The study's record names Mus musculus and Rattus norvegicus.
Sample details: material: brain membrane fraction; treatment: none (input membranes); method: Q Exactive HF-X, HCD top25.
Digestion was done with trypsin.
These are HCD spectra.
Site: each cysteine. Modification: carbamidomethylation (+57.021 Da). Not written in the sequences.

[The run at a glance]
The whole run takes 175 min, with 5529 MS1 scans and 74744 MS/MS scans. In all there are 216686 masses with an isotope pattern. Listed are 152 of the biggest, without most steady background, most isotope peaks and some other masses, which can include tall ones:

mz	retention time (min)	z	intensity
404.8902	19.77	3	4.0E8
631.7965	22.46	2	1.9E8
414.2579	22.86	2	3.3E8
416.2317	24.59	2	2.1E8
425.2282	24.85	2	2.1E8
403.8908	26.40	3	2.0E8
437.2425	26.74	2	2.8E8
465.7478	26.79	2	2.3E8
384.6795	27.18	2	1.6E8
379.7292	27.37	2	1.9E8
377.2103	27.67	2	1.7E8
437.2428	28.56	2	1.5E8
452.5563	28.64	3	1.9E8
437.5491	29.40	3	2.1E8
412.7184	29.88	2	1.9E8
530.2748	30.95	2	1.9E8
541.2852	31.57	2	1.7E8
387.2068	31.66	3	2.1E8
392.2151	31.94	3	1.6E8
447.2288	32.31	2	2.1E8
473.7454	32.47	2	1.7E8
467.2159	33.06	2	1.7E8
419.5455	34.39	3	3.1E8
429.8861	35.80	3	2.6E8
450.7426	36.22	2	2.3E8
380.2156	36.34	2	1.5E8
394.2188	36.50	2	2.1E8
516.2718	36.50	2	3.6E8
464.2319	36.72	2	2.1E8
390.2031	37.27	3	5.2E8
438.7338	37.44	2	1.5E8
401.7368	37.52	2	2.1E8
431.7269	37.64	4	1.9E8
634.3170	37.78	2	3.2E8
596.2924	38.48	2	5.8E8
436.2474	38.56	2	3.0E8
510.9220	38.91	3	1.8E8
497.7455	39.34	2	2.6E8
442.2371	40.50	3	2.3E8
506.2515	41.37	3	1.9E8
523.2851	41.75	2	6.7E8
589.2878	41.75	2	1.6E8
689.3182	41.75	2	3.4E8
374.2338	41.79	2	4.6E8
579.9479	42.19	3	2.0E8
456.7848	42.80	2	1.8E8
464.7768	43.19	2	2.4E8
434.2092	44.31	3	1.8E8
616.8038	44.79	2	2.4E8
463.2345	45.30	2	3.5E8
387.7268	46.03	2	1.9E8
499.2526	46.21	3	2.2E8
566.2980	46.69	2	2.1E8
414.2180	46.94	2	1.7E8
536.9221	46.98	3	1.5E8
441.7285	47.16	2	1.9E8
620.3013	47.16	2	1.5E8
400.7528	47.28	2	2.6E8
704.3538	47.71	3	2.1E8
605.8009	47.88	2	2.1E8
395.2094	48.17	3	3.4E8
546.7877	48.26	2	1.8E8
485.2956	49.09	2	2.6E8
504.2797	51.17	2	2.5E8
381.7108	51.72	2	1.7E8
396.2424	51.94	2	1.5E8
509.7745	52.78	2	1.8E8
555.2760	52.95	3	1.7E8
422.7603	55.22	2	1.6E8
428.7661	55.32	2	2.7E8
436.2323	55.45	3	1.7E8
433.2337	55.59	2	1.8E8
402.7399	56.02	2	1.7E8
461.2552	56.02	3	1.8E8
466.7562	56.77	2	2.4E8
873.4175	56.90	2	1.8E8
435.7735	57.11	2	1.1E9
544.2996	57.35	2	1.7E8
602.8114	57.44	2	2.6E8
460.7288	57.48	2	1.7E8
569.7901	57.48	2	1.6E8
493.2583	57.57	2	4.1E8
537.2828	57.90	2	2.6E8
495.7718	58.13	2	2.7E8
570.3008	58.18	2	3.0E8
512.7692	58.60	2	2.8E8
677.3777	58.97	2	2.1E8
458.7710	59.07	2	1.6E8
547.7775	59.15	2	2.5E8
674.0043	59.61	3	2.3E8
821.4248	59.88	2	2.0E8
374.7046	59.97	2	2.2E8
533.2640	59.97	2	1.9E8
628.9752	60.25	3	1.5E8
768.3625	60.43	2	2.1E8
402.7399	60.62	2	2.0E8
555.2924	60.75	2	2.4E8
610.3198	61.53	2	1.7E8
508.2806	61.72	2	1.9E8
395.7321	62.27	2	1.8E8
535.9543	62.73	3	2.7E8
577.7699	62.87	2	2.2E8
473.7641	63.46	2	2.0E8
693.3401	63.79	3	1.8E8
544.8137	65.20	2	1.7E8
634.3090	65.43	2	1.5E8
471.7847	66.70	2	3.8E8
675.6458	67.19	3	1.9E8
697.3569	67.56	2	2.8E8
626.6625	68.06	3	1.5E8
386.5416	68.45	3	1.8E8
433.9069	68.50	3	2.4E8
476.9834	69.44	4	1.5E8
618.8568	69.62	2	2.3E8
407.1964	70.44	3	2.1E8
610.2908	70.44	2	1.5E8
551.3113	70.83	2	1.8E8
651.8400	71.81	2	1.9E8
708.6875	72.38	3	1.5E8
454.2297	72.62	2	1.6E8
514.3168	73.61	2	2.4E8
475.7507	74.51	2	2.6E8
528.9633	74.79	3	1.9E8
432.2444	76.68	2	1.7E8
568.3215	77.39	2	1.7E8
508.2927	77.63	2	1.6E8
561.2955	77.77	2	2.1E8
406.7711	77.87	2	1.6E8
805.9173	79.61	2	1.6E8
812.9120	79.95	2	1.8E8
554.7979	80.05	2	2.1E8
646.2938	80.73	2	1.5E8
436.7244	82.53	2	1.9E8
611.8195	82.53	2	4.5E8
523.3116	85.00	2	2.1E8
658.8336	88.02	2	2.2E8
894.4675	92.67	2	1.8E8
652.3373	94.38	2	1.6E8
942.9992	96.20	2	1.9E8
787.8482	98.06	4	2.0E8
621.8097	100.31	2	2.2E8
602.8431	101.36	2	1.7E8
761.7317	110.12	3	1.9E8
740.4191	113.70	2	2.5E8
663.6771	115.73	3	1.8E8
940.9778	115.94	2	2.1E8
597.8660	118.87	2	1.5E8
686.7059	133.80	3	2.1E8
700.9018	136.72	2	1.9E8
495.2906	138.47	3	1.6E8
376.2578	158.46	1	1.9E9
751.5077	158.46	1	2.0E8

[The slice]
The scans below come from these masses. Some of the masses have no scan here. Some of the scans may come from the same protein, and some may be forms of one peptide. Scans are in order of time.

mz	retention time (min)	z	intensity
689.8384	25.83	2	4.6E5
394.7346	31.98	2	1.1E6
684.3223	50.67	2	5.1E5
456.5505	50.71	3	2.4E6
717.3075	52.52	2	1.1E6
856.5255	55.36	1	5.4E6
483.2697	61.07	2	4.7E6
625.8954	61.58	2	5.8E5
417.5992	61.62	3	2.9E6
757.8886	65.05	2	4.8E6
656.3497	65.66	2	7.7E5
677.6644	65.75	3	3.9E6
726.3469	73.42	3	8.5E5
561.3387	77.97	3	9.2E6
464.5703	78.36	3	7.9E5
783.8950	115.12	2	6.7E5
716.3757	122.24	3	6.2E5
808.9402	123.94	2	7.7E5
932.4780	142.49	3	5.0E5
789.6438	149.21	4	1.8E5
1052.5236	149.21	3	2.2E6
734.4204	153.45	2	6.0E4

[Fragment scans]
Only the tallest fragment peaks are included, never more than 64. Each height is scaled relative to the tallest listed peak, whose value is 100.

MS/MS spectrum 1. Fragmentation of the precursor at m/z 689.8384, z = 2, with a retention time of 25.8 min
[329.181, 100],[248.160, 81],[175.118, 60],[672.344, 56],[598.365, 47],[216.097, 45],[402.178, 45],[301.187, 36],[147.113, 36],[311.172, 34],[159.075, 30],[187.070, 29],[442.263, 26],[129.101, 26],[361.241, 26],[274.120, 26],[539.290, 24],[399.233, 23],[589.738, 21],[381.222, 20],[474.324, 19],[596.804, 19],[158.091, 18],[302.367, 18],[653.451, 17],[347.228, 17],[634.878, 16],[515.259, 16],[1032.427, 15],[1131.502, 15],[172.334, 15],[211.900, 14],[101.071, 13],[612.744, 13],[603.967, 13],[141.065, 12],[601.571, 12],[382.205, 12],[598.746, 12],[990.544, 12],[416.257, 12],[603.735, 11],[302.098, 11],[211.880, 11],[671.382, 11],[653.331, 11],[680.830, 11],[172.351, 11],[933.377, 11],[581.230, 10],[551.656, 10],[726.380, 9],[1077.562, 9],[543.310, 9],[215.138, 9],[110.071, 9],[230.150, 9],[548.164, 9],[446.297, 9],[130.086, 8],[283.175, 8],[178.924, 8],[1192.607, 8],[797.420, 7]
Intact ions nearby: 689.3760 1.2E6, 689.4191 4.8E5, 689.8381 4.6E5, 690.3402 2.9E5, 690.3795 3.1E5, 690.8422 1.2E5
Potential peptides:
1) GEDSSDDKVVVTK - very strong, 99%
Fragment matches:
129.101 y_1-18
130.086 y_1-17
147.113 y_1
159.075 a_2
187.070 b_2
230.150 y_2-18
248.160 y_2
302.098 b_3
347.228 y_3
442.263 internal-DKVV
446.297 y_4
539.290 y_10^2
596.804 y_11^2
680.830 p-18^2
933.377 b_9
990.544 y_9
1077.562 y_10
1131.502 b_11
1192.607 y_11

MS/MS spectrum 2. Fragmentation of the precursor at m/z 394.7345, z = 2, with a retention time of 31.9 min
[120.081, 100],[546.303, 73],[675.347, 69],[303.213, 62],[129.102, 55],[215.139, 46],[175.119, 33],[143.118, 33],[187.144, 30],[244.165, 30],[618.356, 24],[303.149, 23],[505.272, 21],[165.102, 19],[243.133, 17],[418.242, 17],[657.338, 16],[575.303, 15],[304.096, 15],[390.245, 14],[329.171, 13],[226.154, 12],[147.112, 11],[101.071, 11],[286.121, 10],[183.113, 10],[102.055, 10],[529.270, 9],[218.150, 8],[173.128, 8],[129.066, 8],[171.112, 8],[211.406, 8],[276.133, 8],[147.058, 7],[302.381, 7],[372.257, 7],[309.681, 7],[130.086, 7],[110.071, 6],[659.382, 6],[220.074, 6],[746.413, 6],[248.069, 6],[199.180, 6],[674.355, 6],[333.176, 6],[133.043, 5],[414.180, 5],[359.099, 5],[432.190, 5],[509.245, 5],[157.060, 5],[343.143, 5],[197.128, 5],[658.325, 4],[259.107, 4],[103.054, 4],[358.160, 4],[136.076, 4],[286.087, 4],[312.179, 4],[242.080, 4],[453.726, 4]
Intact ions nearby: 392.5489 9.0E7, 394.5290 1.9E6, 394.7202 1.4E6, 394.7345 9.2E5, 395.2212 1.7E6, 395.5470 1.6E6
Potential peptides: not identified

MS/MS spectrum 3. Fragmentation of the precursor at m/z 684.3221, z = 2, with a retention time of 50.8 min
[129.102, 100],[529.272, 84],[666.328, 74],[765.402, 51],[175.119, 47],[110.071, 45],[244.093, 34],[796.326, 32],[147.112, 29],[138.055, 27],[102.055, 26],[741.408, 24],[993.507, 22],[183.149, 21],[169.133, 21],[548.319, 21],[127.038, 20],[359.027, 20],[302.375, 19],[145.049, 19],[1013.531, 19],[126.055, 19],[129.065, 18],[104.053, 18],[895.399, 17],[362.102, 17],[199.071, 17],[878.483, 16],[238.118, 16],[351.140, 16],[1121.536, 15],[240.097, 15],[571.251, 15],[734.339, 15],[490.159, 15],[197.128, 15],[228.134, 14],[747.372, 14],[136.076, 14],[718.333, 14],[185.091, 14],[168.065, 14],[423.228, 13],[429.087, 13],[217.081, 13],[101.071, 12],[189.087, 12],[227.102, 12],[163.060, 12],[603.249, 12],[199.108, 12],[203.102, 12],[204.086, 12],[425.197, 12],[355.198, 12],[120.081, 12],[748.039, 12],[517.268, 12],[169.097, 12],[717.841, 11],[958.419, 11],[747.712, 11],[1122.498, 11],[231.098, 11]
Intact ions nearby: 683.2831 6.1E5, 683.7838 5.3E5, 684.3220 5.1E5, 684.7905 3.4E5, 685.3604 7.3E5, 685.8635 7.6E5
Potential peptides:
1) GADMDIVHPQER - very strong, 99%
Fragment matches:
101.071 a_2
102.055 E immonium
104.053 M immonium
110.071 H immonium
129.065 b_2
175.119 y_1
244.093 b_3
362.102 internal-DMD
490.159 b_5
529.272 y_4
603.249 b_6
666.328 y_5
765.402 y_6
878.483 y_7
993.507 y_8

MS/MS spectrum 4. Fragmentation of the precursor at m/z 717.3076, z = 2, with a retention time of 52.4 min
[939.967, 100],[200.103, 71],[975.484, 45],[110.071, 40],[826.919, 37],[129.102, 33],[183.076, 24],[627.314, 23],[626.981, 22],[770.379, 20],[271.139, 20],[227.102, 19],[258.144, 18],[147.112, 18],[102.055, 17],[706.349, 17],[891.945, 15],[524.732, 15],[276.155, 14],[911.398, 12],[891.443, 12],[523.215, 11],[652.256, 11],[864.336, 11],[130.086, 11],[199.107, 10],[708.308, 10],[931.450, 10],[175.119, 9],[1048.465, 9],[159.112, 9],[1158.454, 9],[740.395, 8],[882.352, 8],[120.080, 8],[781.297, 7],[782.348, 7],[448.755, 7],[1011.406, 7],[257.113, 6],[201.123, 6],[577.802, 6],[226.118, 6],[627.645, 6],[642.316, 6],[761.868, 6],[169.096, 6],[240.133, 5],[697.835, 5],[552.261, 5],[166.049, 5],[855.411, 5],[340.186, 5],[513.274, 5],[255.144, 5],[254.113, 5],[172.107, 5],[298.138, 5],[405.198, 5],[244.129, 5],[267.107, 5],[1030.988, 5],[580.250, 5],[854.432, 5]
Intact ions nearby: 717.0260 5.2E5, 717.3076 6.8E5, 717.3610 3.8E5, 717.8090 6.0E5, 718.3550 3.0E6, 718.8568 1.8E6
Potential peptides:
1) [Formyl]-VEEHEETFEEK - moderate, 75%
Fragment matches:
102.055 E immonium
110.071 H immonium
120.080 F immonium
129.102 y_1-18
130.086 y_1-17
147.112 y_1
257.113 b_2
258.144 y_2-18
276.155 y_2
405.198 y_3
523.215 b_4
524.732 y_8^2
552.261 y_4
580.250 y_9-18^2
652.256 b_5
781.297 b_6
782.348 y_6
864.336 b_7-18
882.352 b_7
911.398 y_7
1011.406 b_8-18
1048.465 y_8
1158.454 b_9

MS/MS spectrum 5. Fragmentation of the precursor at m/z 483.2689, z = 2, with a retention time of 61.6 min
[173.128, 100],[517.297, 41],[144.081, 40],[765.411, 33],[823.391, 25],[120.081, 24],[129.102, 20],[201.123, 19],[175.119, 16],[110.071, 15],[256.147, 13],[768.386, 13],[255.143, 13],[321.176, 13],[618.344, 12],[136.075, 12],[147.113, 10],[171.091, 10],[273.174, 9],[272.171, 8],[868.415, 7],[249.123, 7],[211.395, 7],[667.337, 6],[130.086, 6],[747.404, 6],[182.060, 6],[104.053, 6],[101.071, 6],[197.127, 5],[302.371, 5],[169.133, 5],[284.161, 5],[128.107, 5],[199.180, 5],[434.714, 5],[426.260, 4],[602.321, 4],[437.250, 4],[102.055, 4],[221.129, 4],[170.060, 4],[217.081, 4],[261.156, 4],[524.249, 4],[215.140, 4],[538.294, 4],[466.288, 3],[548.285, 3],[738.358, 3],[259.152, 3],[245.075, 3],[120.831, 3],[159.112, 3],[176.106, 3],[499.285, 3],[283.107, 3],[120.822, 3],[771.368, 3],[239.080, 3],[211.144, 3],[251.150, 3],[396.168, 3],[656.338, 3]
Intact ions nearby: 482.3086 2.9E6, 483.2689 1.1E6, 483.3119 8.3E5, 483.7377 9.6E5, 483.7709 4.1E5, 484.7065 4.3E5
Potential peptides:
1) SIFTPVSSK - very strong, 99%
Fragment matches:
120.081 F immonium
129.102 y_1-18
130.086 y_1-17
147.113 y_1
169.133 internal-PV-28
173.128 a_2
197.127 internal-PV
201.123 b_2
221.129 internal-FT-28
249.123 internal-FT
259.152 y_5^2
261.156 internal-IF
284.161 internal-PVS
321.176 y_3
499.285 y_5-18
517.297 y_5
618.344 y_6
747.404 y_7-18
765.411 y_7

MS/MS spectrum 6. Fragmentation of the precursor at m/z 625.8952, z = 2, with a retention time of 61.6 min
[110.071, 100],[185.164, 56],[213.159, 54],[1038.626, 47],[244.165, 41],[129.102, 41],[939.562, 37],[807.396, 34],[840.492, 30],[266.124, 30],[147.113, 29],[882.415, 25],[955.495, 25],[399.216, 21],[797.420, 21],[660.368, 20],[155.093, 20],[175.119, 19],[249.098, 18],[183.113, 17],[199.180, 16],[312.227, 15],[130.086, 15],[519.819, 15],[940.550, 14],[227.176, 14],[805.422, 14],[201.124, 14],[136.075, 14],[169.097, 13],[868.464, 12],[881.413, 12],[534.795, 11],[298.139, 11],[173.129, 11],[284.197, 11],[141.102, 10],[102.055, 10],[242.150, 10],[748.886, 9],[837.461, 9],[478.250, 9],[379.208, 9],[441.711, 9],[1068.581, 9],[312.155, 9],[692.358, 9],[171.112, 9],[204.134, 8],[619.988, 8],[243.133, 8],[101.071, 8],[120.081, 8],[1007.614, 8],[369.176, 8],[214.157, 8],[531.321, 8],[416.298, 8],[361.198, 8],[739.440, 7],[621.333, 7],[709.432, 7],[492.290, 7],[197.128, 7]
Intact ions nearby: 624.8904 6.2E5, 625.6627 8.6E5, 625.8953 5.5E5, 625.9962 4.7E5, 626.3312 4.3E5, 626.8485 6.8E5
Potential peptides:
1) VIVVTIRPEPK - very strong, 99%
Fragment matches:
102.055 E immonium
129.102 y_1-18
130.086 y_1-17
147.113 y_1
185.164 a_2
213.159 b_2
244.165 y_2
312.227 b_3
519.819 y_9^2
739.440 y_6
840.492 y_7
939.562 y_8
940.550 y_8 iso1
1007.614 b_9
1038.626 y_9
Probably mixed in: HQLLEADISAHEDRLK, charge 3, m/z 625.66; its peaks: b_2 266.124, b_3 379.208, y_3 416.298, b_4 492.290, y_4 531.321, b_5 621.333, y_5 660.368, y_6 797.420, b_7 807.396, y_7 868.464, y_8 955.495, y_9 1068.581

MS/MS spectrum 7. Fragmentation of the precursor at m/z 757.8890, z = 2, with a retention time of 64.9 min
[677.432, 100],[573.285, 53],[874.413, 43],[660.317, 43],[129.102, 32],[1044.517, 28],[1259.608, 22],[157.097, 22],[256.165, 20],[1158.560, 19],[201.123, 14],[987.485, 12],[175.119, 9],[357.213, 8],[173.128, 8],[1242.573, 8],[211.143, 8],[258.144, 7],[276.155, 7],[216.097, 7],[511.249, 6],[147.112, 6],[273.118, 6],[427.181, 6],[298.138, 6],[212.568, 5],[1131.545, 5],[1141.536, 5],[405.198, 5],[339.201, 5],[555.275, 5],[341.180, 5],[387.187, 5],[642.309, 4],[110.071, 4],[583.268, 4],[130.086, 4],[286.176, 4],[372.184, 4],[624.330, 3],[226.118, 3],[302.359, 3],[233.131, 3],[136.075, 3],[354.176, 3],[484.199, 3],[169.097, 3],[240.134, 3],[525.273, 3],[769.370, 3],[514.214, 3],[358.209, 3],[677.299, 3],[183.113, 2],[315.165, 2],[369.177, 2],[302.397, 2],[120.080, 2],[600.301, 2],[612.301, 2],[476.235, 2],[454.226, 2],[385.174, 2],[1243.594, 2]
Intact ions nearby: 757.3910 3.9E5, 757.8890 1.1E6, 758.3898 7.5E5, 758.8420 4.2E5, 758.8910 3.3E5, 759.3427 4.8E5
Potential peptides:
1) GVVTNGLDVSPAEEK - very strong, 99%
Fragment matches:
129.102 a_2
130.086 y_1-17
147.112 y_1
157.097 b_2
169.097 internal-PA
173.128 internal-VT-28
183.113 internal-VT-18
201.123 internal-VT
216.097 internal-TN
256.165 b_3
258.144 y_2-18
273.118 internal-TNG
276.155 y_2
298.138 internal-PAE
315.165 internal-VTN
339.201 b_4-18
357.213 b_4
372.184 internal-VTNG
385.174 internal-SPAE
387.187 y_3-18
405.198 y_3
427.181 internal-PAEE
454.226 b_5-17
476.235 y_4
511.249 b_6-17
555.275 y_5-18
573.285 y_5
624.330 b_7-17
642.309 y_6-18
660.317 y_6
874.413 y_8
1044.517 y_10
1141.536 y_11-17
1158.560 y_11
1242.573 y_12-17
1243.594 y_12-17 iso1
1259.608 y_12

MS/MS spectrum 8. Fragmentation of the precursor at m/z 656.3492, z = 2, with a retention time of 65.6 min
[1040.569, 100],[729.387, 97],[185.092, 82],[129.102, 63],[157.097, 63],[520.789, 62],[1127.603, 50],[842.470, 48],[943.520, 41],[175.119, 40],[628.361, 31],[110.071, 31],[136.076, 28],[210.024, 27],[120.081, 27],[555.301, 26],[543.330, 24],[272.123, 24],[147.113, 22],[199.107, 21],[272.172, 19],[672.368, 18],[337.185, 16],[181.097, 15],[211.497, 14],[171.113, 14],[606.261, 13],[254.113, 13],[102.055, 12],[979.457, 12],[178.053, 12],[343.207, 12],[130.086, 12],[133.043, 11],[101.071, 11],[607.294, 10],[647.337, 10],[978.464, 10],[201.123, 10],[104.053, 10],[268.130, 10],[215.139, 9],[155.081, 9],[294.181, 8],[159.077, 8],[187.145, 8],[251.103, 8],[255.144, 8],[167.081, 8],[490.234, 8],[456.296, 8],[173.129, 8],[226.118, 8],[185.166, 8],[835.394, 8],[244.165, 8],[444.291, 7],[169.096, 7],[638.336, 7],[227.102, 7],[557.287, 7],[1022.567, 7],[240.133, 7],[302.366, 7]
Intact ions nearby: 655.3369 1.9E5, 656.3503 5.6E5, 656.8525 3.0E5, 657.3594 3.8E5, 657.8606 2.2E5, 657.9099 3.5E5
Potential peptides:
1) SPSPTLGESLAPR - very strong, 99%
Fragment matches:
102.055 E immonium
157.097 a_2
167.081 b_2-18
169.096 internal-AP
171.113 internal-LG
173.129 internal-SL-28
175.119 y_1
181.097 internal-PT-18
185.092 b_2
187.145 internal-TL-28
199.107 internal-PT
201.123 internal-SL
215.139 internal-TL
254.113 b_3-18
255.144 y_2-17
272.123 b_3
272.172 y_2
343.207 y_3
456.296 y_4
520.789 y_10^2
543.330 y_5
555.301 y_11-18^2
647.337 p-18^2
672.368 y_6
729.387 y_7
842.470 y_8
943.520 y_9
1022.567 y_10-18
1040.569 y_10
1127.603 y_11

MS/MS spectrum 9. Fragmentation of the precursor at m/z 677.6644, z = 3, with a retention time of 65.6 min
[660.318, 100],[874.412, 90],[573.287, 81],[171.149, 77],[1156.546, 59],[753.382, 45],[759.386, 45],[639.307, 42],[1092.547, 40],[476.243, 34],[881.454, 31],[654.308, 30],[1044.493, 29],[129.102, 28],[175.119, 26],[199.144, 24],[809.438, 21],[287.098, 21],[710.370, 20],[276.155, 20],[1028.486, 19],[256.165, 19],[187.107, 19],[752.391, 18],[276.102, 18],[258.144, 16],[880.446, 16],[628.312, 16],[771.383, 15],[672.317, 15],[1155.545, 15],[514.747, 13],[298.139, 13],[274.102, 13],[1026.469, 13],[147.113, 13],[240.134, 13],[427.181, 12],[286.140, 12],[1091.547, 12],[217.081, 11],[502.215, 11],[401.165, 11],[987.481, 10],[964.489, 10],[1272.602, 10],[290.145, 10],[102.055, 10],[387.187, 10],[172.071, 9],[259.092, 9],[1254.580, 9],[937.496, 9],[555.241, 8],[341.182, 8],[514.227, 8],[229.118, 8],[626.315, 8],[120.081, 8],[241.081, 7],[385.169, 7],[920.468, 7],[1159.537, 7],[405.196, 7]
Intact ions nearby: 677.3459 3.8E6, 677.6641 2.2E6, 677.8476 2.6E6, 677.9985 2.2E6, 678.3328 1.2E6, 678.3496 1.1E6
Against scan 7, this peptide measures about 516.21 Da heavier. Recurring here: that scan's y_1, y_2, y_3, y_5, y_6 and y_8.
Potential peptides:
1) EEEKGVVTN[Deamidated]GLDVSPAEEK - moderate, 75%
Fragment matches:
102.055 a_1
129.102 y_1-18
147.113 y_1
171.149 internal-VV-28
187.107 internal-VS
199.144 internal-VV
217.081 internal-TN[Deamidated]
229.118 internal-LD
241.081 b_2-18
256.165 internal-GVV
258.144 y_2-18
259.092 b_2
274.102 internal-TN[Deamidated]G
276.155 y_2
286.140 internal-N[Deamidated]GL
298.139 internal-PAE
385.169 internal-SPAE
387.187 y_3-18
401.165 internal-N[Deamidated]GLD
405.196 y_3
427.181 internal-PAEE
514.227 b_10-17^2
555.241 b_5-18
573.287 y_5
654.308 b_6-18
660.318 y_6
672.317 b_6
753.382 b_7-18
759.386 y_7
771.383 b_7
874.412 y_8
1026.469 b_10-18
1044.493 b_10
1159.537 y_11
1254.580 b_12-18
1272.602 b_12

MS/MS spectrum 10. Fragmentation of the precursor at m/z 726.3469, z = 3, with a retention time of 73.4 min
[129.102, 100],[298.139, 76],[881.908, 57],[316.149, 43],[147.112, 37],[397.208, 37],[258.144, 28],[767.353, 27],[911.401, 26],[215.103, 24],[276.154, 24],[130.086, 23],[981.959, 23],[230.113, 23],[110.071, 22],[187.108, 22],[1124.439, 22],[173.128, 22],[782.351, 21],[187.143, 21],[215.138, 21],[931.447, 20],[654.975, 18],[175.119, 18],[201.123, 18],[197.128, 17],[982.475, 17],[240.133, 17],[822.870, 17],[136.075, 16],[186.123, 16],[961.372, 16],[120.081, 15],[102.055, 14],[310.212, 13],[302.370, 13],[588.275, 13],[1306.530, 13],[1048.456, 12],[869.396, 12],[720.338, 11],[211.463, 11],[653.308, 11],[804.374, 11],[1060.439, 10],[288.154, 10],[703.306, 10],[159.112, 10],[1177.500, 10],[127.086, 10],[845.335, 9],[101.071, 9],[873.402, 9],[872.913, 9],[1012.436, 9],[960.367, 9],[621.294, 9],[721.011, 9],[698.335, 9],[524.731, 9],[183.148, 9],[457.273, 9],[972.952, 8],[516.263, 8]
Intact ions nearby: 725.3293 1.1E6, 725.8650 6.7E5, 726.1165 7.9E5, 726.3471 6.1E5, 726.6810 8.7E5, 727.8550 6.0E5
Potential peptides:
1) [Formyl]-SVTVTQKVEEHEETFEEK - moderate, 80%
2) S[Formyl]VTVTQKVEEHEETFEEK - very weak, 10%
Fragment matches for the first candidate:
101.071 Q immonium
102.055 E immonium
110.071 H immonium
120.081 F immonium
129.102 y_1-18
130.086 y_1-17
147.112 y_1
173.128 internal-VT-28
187.108 a_2
201.123 internal-VT
215.103 b_2
230.113 internal-TQ
258.144 y_2-18
276.154 y_2
288.154 a_3
298.139 b_3-18
316.149 b_3
397.208 b_4-18
457.273 internal-VTQK
516.263 b_5
524.731 y_8^2
621.294 y_15^3
653.308 y_5
654.975 y_16^3
698.335 b_12^2
703.306 y_11^2
720.338 p-18^3
767.353 y_12^2
782.351 y_6
804.374 b_14-18^2
822.870 y_13-17^2
872.913 y_14-18^2
873.402 y_14-17^2
881.908 y_14^2
911.401 y_7
931.447 y_15^2
972.952 y_16-18^2
981.959 y_16^2
982.475 y_16^2 iso1
1048.456 y_8
1177.500 y_9
1306.530 y_10

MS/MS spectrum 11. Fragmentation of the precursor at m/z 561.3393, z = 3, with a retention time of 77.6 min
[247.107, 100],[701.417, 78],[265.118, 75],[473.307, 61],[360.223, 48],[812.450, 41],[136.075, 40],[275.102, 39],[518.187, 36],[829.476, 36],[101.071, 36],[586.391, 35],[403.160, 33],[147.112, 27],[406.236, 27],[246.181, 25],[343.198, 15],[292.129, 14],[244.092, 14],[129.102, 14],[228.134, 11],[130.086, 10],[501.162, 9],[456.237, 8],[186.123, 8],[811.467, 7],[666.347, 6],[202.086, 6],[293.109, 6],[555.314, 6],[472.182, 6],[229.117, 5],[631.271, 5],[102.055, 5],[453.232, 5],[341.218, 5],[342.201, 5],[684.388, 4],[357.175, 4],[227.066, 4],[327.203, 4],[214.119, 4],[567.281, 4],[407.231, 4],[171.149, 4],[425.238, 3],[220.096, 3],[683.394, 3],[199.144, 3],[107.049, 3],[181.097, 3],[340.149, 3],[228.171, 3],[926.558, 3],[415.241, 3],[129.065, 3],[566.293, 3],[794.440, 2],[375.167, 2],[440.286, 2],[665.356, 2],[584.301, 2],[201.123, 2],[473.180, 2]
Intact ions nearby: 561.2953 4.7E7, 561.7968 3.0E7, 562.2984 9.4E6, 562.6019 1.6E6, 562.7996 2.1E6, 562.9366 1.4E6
Potential peptides: unidentified

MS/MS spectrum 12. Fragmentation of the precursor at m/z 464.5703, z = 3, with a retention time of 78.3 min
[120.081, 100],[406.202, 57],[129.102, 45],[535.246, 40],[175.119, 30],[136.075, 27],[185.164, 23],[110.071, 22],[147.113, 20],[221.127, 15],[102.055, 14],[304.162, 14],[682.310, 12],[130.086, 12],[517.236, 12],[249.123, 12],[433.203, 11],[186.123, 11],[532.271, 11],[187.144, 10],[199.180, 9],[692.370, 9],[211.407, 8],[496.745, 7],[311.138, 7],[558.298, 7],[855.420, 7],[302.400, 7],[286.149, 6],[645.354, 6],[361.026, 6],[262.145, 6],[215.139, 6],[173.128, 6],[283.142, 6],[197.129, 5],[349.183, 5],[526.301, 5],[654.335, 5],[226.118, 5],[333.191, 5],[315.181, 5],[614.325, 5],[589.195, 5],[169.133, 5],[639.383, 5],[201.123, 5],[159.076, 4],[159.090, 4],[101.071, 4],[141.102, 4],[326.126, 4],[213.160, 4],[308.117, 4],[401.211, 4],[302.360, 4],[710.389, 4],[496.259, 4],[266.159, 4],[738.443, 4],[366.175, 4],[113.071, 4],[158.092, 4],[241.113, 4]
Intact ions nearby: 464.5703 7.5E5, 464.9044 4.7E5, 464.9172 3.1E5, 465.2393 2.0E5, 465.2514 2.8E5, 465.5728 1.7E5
Potential peptides:
1) GKFYLTFEGSSR - very strong, 99%
Fragment matches:
102.055 E immonium
120.081 F immonium
136.075 Y immonium
158.092 y_1-17
175.119 y_1
186.123 b_2
187.144 internal-LT-28
197.129 internal-LT-18
215.139 internal-LT
221.127 internal-TF-28
249.123 internal-TF
262.145 y_2
283.142 internal-FY-28
311.138 internal-FY
315.181 b_3-18
333.191 b_3
349.183 y_3
406.202 y_4
496.259 b_4
517.236 y_5-18
535.246 y_5
682.310 y_6
692.370 b_6-18
710.389 b_6

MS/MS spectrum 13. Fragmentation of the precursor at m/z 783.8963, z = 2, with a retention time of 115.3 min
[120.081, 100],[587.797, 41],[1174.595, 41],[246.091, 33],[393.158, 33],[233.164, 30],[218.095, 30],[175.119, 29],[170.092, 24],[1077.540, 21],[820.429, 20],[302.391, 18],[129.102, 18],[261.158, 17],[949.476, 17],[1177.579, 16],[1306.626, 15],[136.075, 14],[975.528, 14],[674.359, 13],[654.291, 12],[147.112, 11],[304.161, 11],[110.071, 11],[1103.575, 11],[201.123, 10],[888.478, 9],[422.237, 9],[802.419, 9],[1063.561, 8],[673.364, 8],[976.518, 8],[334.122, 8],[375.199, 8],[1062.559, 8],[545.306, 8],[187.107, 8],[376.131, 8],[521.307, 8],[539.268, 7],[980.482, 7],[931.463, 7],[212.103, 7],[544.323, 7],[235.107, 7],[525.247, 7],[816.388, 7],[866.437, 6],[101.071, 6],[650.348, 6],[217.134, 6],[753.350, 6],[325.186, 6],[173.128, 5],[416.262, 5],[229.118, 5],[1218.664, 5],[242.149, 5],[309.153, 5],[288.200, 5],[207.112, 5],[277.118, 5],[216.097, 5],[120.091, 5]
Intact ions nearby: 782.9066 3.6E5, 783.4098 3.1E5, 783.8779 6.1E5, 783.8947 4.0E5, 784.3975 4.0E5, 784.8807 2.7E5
Potential peptides:
1) LFEDLEFQQLER - very strong, 98%
Fragment matches:
101.071 Q immonium
120.081 F immonium
175.119 y_1
233.164 a_2
261.158 b_2
304.161 y_2
545.306 y_4
673.364 y_5
802.419 y_6-18
820.429 y_6
931.463 y_7-18
949.476 y_7
1062.559 y_8
1063.561 y_8 iso1
1177.579 y_9
1306.626 y_10

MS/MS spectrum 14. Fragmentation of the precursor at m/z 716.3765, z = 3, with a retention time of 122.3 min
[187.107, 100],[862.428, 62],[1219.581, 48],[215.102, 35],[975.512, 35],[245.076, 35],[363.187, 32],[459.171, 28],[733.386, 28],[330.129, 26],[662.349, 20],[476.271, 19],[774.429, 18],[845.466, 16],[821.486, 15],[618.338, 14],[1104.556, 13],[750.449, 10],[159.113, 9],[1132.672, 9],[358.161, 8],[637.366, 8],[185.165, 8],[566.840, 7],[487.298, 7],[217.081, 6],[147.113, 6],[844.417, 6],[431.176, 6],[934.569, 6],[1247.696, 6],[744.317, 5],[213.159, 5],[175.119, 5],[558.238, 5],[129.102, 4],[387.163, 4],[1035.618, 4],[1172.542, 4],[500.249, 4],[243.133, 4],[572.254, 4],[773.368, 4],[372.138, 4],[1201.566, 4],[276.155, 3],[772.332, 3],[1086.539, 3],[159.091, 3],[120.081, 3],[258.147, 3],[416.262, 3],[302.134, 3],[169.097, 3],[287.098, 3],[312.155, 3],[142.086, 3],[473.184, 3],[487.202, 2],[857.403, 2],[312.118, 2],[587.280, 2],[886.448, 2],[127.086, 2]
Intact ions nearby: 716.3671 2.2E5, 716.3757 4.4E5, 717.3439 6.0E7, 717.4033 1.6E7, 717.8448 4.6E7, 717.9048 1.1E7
Potential peptides: no reliable match

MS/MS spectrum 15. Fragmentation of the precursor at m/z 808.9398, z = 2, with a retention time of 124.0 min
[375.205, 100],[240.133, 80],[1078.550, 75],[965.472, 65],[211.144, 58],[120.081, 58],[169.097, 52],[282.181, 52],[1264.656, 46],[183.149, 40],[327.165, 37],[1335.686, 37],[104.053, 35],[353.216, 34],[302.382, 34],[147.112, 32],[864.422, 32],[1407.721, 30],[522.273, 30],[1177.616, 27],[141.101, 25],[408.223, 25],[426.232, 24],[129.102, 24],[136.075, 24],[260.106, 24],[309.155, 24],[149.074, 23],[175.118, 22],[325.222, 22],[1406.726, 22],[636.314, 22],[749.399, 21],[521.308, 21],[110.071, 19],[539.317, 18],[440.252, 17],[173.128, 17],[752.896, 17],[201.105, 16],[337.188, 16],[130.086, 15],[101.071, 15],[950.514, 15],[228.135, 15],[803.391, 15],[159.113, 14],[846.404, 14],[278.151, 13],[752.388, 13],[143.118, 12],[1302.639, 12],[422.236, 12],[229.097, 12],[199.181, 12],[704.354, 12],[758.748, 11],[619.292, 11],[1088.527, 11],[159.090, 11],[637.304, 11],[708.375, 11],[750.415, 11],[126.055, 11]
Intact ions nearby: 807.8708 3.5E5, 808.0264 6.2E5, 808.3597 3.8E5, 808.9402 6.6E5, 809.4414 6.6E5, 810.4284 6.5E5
Potential peptides:
1) LPAASVLTDINFPMK - very strong, 99%
Fragment matches:
104.053 M immonium
120.081 F immonium
129.102 y_1-18
130.086 y_1-17
141.101 internal-PA-28
147.112 y_1
169.097 internal-PA
183.149 a_2
201.105 internal-PM-28
211.144 b_2
228.135 internal-IN
229.097 internal-PM
240.133 internal-PAA
278.151 y_2
282.181 b_3
325.222 a_4
327.165 internal-PAAS
353.216 b_4
375.205 y_3
422.236 b_5-18
426.232 internal-PAASV
440.252 b_5
521.308 b_6-18
522.273 y_4
539.317 b_6
619.292 y_5-17
636.314 y_5
749.399 y_6
750.415 y_6 iso1
752.388 y_14^2
752.896 y_14^2 iso1
846.404 y_7-18
864.422 y_7
965.472 y_8
1078.550 y_9
1177.616 y_10
1264.656 y_11
1335.686 y_12
1406.726 y_13
1407.721 y_13 iso1

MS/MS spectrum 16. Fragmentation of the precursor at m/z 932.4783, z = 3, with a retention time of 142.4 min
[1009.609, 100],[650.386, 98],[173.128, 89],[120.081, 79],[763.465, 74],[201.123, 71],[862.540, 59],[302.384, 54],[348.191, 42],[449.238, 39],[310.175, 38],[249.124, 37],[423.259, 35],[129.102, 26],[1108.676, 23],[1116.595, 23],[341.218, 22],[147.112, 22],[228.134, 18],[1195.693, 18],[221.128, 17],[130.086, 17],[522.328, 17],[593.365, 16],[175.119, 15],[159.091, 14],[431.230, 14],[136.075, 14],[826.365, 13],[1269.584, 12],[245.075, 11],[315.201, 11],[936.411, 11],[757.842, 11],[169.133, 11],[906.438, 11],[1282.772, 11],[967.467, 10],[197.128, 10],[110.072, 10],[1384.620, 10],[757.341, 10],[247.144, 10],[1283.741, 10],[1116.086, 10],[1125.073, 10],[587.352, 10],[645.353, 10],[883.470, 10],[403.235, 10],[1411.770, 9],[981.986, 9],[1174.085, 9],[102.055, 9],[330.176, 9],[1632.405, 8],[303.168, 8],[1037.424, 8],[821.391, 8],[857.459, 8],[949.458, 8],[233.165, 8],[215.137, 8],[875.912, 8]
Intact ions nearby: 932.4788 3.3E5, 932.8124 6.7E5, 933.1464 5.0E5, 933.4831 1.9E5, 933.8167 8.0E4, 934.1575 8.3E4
Relative to scan 5, this peptide measures about 1829.89 Da heavier. Recurring here: scan 5's b_2 and y_1. Moved by the same mass, divided by the ion's charge: that scan's y_5^2 to 1174.085 (y_21^2 here).
Potential peptides:
1) SIFTPVS[Phospho]SKELDESSVFVLGAVLYK - weak, 55%
2) SIFTPVSS[Phospho]KELDESSVFVLGAVLYK - very weak, 35%
Fragment matches for the first candidate:
102.055 E immonium
120.081 F immonium
129.102 y_1-18
130.086 y_1-17
136.075 Y immonium
147.112 y_1
169.133 internal-PV-28
173.128 a_2
197.128 internal-PV
201.123 b_2
221.128 internal-FT-28
228.134 internal-GAV
245.075 internal-DE
247.144 internal-VF
249.124 internal-FT
310.175 y_2
330.176 b_3-18
341.218 internal-VLGA
348.191 b_3
423.259 y_3
431.230 b_4-18
449.238 b_4
522.328 y_4
593.365 y_5
645.353 b_6
650.386 y_6
757.341 b_13^2
757.842 b_13^2 iso1
763.465 y_7
862.540 y_8
1009.609 y_9
1108.676 y_10
1174.085 y_21^2
1195.693 y_11
1269.584 b_11
1384.620 b_12
1411.770 y_13

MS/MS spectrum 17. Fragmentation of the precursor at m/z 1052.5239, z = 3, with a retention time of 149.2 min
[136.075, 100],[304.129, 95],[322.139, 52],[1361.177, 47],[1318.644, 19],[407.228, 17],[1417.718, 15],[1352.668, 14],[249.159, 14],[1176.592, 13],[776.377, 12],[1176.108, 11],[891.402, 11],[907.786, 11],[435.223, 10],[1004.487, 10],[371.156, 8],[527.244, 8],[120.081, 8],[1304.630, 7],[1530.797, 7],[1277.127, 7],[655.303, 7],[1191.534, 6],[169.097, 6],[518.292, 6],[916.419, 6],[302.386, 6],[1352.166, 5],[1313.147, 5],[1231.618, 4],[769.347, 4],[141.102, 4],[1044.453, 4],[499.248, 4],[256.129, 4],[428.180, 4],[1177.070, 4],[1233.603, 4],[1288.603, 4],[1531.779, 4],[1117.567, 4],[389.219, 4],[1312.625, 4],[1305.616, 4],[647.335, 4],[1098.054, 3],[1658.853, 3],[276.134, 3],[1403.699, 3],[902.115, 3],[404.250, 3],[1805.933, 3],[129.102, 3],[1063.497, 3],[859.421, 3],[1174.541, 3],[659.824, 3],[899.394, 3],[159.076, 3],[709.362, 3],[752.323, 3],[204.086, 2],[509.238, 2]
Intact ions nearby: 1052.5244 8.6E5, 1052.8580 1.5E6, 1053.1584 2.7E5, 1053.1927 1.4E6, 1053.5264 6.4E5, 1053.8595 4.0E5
Potential peptides:
1) ASYIPASDGVQNFFQIVSNLLDEENKEK - very strong, 99%
Fragment matches:
120.081 F immonium
129.102 y_1-18
136.075 Y immonium
141.102 internal-PA-28
159.076 b_2
169.097 internal-PA
256.129 internal-PAS
276.134 internal-FQ
304.129 b_3-18
322.139 b_3
371.156 internal-PASD
389.219 internal-FQI
404.250 y_3
407.228 a_4
428.180 internal-PASDG
435.223 b_4
518.292 y_4
527.244 internal-PASDGV
647.335 y_5
659.824 y_11^2
709.362 y_12^2
776.377 y_6
891.402 y_7
1004.487 y_8
1098.054 y_18^2
1117.567 y_9
1176.108 y_20^2
1176.592 y_20^2 iso1
1231.618 y_10
1233.603 y_21^2
1277.127 y_22^2
1318.644 y_11
1352.166 y_24-18^2
1352.668 y_24-17^2
1361.177 y_24^2
1417.718 y_12
1530.797 y_13
1531.779 y_13 iso1
1658.853 y_14
1805.933 y_15

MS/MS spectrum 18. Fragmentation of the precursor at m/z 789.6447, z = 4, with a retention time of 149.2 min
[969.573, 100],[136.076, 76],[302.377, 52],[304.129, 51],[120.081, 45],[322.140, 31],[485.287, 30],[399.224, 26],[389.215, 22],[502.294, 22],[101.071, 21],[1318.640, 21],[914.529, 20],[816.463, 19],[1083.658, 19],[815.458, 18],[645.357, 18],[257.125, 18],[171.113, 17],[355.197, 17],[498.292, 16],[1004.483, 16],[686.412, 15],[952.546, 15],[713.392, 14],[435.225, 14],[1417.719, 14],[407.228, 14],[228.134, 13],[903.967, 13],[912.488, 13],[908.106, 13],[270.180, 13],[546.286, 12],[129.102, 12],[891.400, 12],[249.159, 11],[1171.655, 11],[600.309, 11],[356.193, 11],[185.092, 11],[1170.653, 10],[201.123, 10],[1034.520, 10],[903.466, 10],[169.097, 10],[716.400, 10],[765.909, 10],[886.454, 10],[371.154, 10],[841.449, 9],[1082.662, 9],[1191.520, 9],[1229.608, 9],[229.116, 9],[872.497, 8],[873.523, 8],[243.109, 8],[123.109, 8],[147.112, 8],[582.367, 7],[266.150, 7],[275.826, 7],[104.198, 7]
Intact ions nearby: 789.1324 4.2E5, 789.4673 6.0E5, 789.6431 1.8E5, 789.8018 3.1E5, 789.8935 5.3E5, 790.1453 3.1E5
The same neutral mass as scan 17, at another charge and at about the same time. The peaks in common include scan 17's b_3, b_4, y_7, y_8, y_11 and y_12.
Potential peptides:
1) ASYIPASDGVQNFFQIVSNLLDEENKEK - strong, 90%
Fragment matches:
101.071 Q immonium
120.081 F immonium
129.102 y_1-18
136.076 Y immonium
147.112 y_1
304.129 b_3-18
322.140 b_3
371.154 internal-PASD
407.228 a_4
435.225 b_4
765.909 y_13^2
891.400 y_7
903.466 y_15^2
903.967 y_15^2 iso1
1004.483 y_8
1318.640 y_11
1417.719 y_12
Probably mixed in: VAVEVFGLVQQLLPSVAILNQK, charge 3, m/z 789.13; its peaks: b_2 171.113, b_3 270.180, y_3 389.215, b_4 399.224, b_5 498.292, y_4 502.294, b_6 645.357, y_6 686.412, b_8 815.458, b_9 914.529, y_9 969.573, y_10 1082.662, b_11 1170.653

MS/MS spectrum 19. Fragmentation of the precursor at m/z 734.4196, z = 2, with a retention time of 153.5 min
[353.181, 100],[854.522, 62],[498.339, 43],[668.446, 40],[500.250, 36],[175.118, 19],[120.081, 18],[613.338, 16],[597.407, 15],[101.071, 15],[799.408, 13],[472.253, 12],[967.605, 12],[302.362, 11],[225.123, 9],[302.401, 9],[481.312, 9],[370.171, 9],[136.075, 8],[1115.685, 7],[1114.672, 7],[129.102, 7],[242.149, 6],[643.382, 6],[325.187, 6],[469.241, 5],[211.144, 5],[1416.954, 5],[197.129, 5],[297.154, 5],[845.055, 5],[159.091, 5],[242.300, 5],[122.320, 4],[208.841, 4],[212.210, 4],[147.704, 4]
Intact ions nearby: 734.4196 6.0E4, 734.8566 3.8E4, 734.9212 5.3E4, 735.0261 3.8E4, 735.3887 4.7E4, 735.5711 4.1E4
Potential peptides: no peptide assigned

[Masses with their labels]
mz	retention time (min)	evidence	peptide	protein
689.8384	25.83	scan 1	GEDSSDDKVVVTK	Nefm
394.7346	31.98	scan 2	unlabelled	-
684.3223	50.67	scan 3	GADMDIVHPQER	Adgrb3
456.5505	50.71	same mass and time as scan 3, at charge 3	GADMDIVHPQER	Adgrb3
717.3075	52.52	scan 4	[Formyl]-VEEHEETFEEK (uncertain)	Nefm, if the peptide is right
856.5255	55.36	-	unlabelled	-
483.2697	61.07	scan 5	SIFTPVSSK	Adgrb3
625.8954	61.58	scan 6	VIVVTIRPEPK	Adgrb3
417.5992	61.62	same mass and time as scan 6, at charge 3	VIVVTIRPEPK	Adgrb3
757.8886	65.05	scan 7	GVVTNGLDVSPAEEK	Nefm
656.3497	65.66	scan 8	SPSPTLGESLAPR	Phldb1
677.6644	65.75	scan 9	EEEKGVVTN[Deamidated]GLDVSPAEEK (uncertain)	Nefm, if the peptide is right
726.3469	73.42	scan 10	[Formyl]-SVTVTQKVEEHEETFEEK (site uncertain)	Nefm
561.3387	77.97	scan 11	unlabelled	-
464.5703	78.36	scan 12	GKFYLTFEGSSR	Sgip1 (or a close relative)
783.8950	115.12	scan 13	LFEDLEFQQLER	Phldb1
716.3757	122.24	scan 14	unlabelled	-
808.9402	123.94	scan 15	LPAASVLTDINFPMK	Adgrb3
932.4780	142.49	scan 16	SIFTPVS[Phospho]SKELDESSVFVLGAVLYK (site uncertain)	Adgrb3
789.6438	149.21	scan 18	ASYIPASDGVQNFFQIVSNLLDEENKEK	Adgrb3
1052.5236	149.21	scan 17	ASYIPASDGVQNFFQIVSNLLDEENKEK	Adgrb3
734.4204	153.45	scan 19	unlabelled	-

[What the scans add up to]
- Scans 1, 7 and 10: 3 peptides of Neurofilament medium polypeptide (Nefm, P08553). These scans cover residues 760-774, 776-788 and 808-825 of its 848 residues. Scans 4 and 9 may belong here too.
- Scans 3, 5, 6, 15, 16, 17 and 18: 6 peptides of Adhesion G protein-coupled receptor B3 (Adgrb3, Q80ZF8). These scans cover residues 633-660, 709-723, 744-768, 787-797 and 1291-1302 of its 1522 residues.
- Scans 8 and 13: 2 peptides of Pleckstrin homology-like domain family B member 1 (Phldb1, Q6PDH0). These scans cover residues 520-532 and 809-820 of its 1371 residues.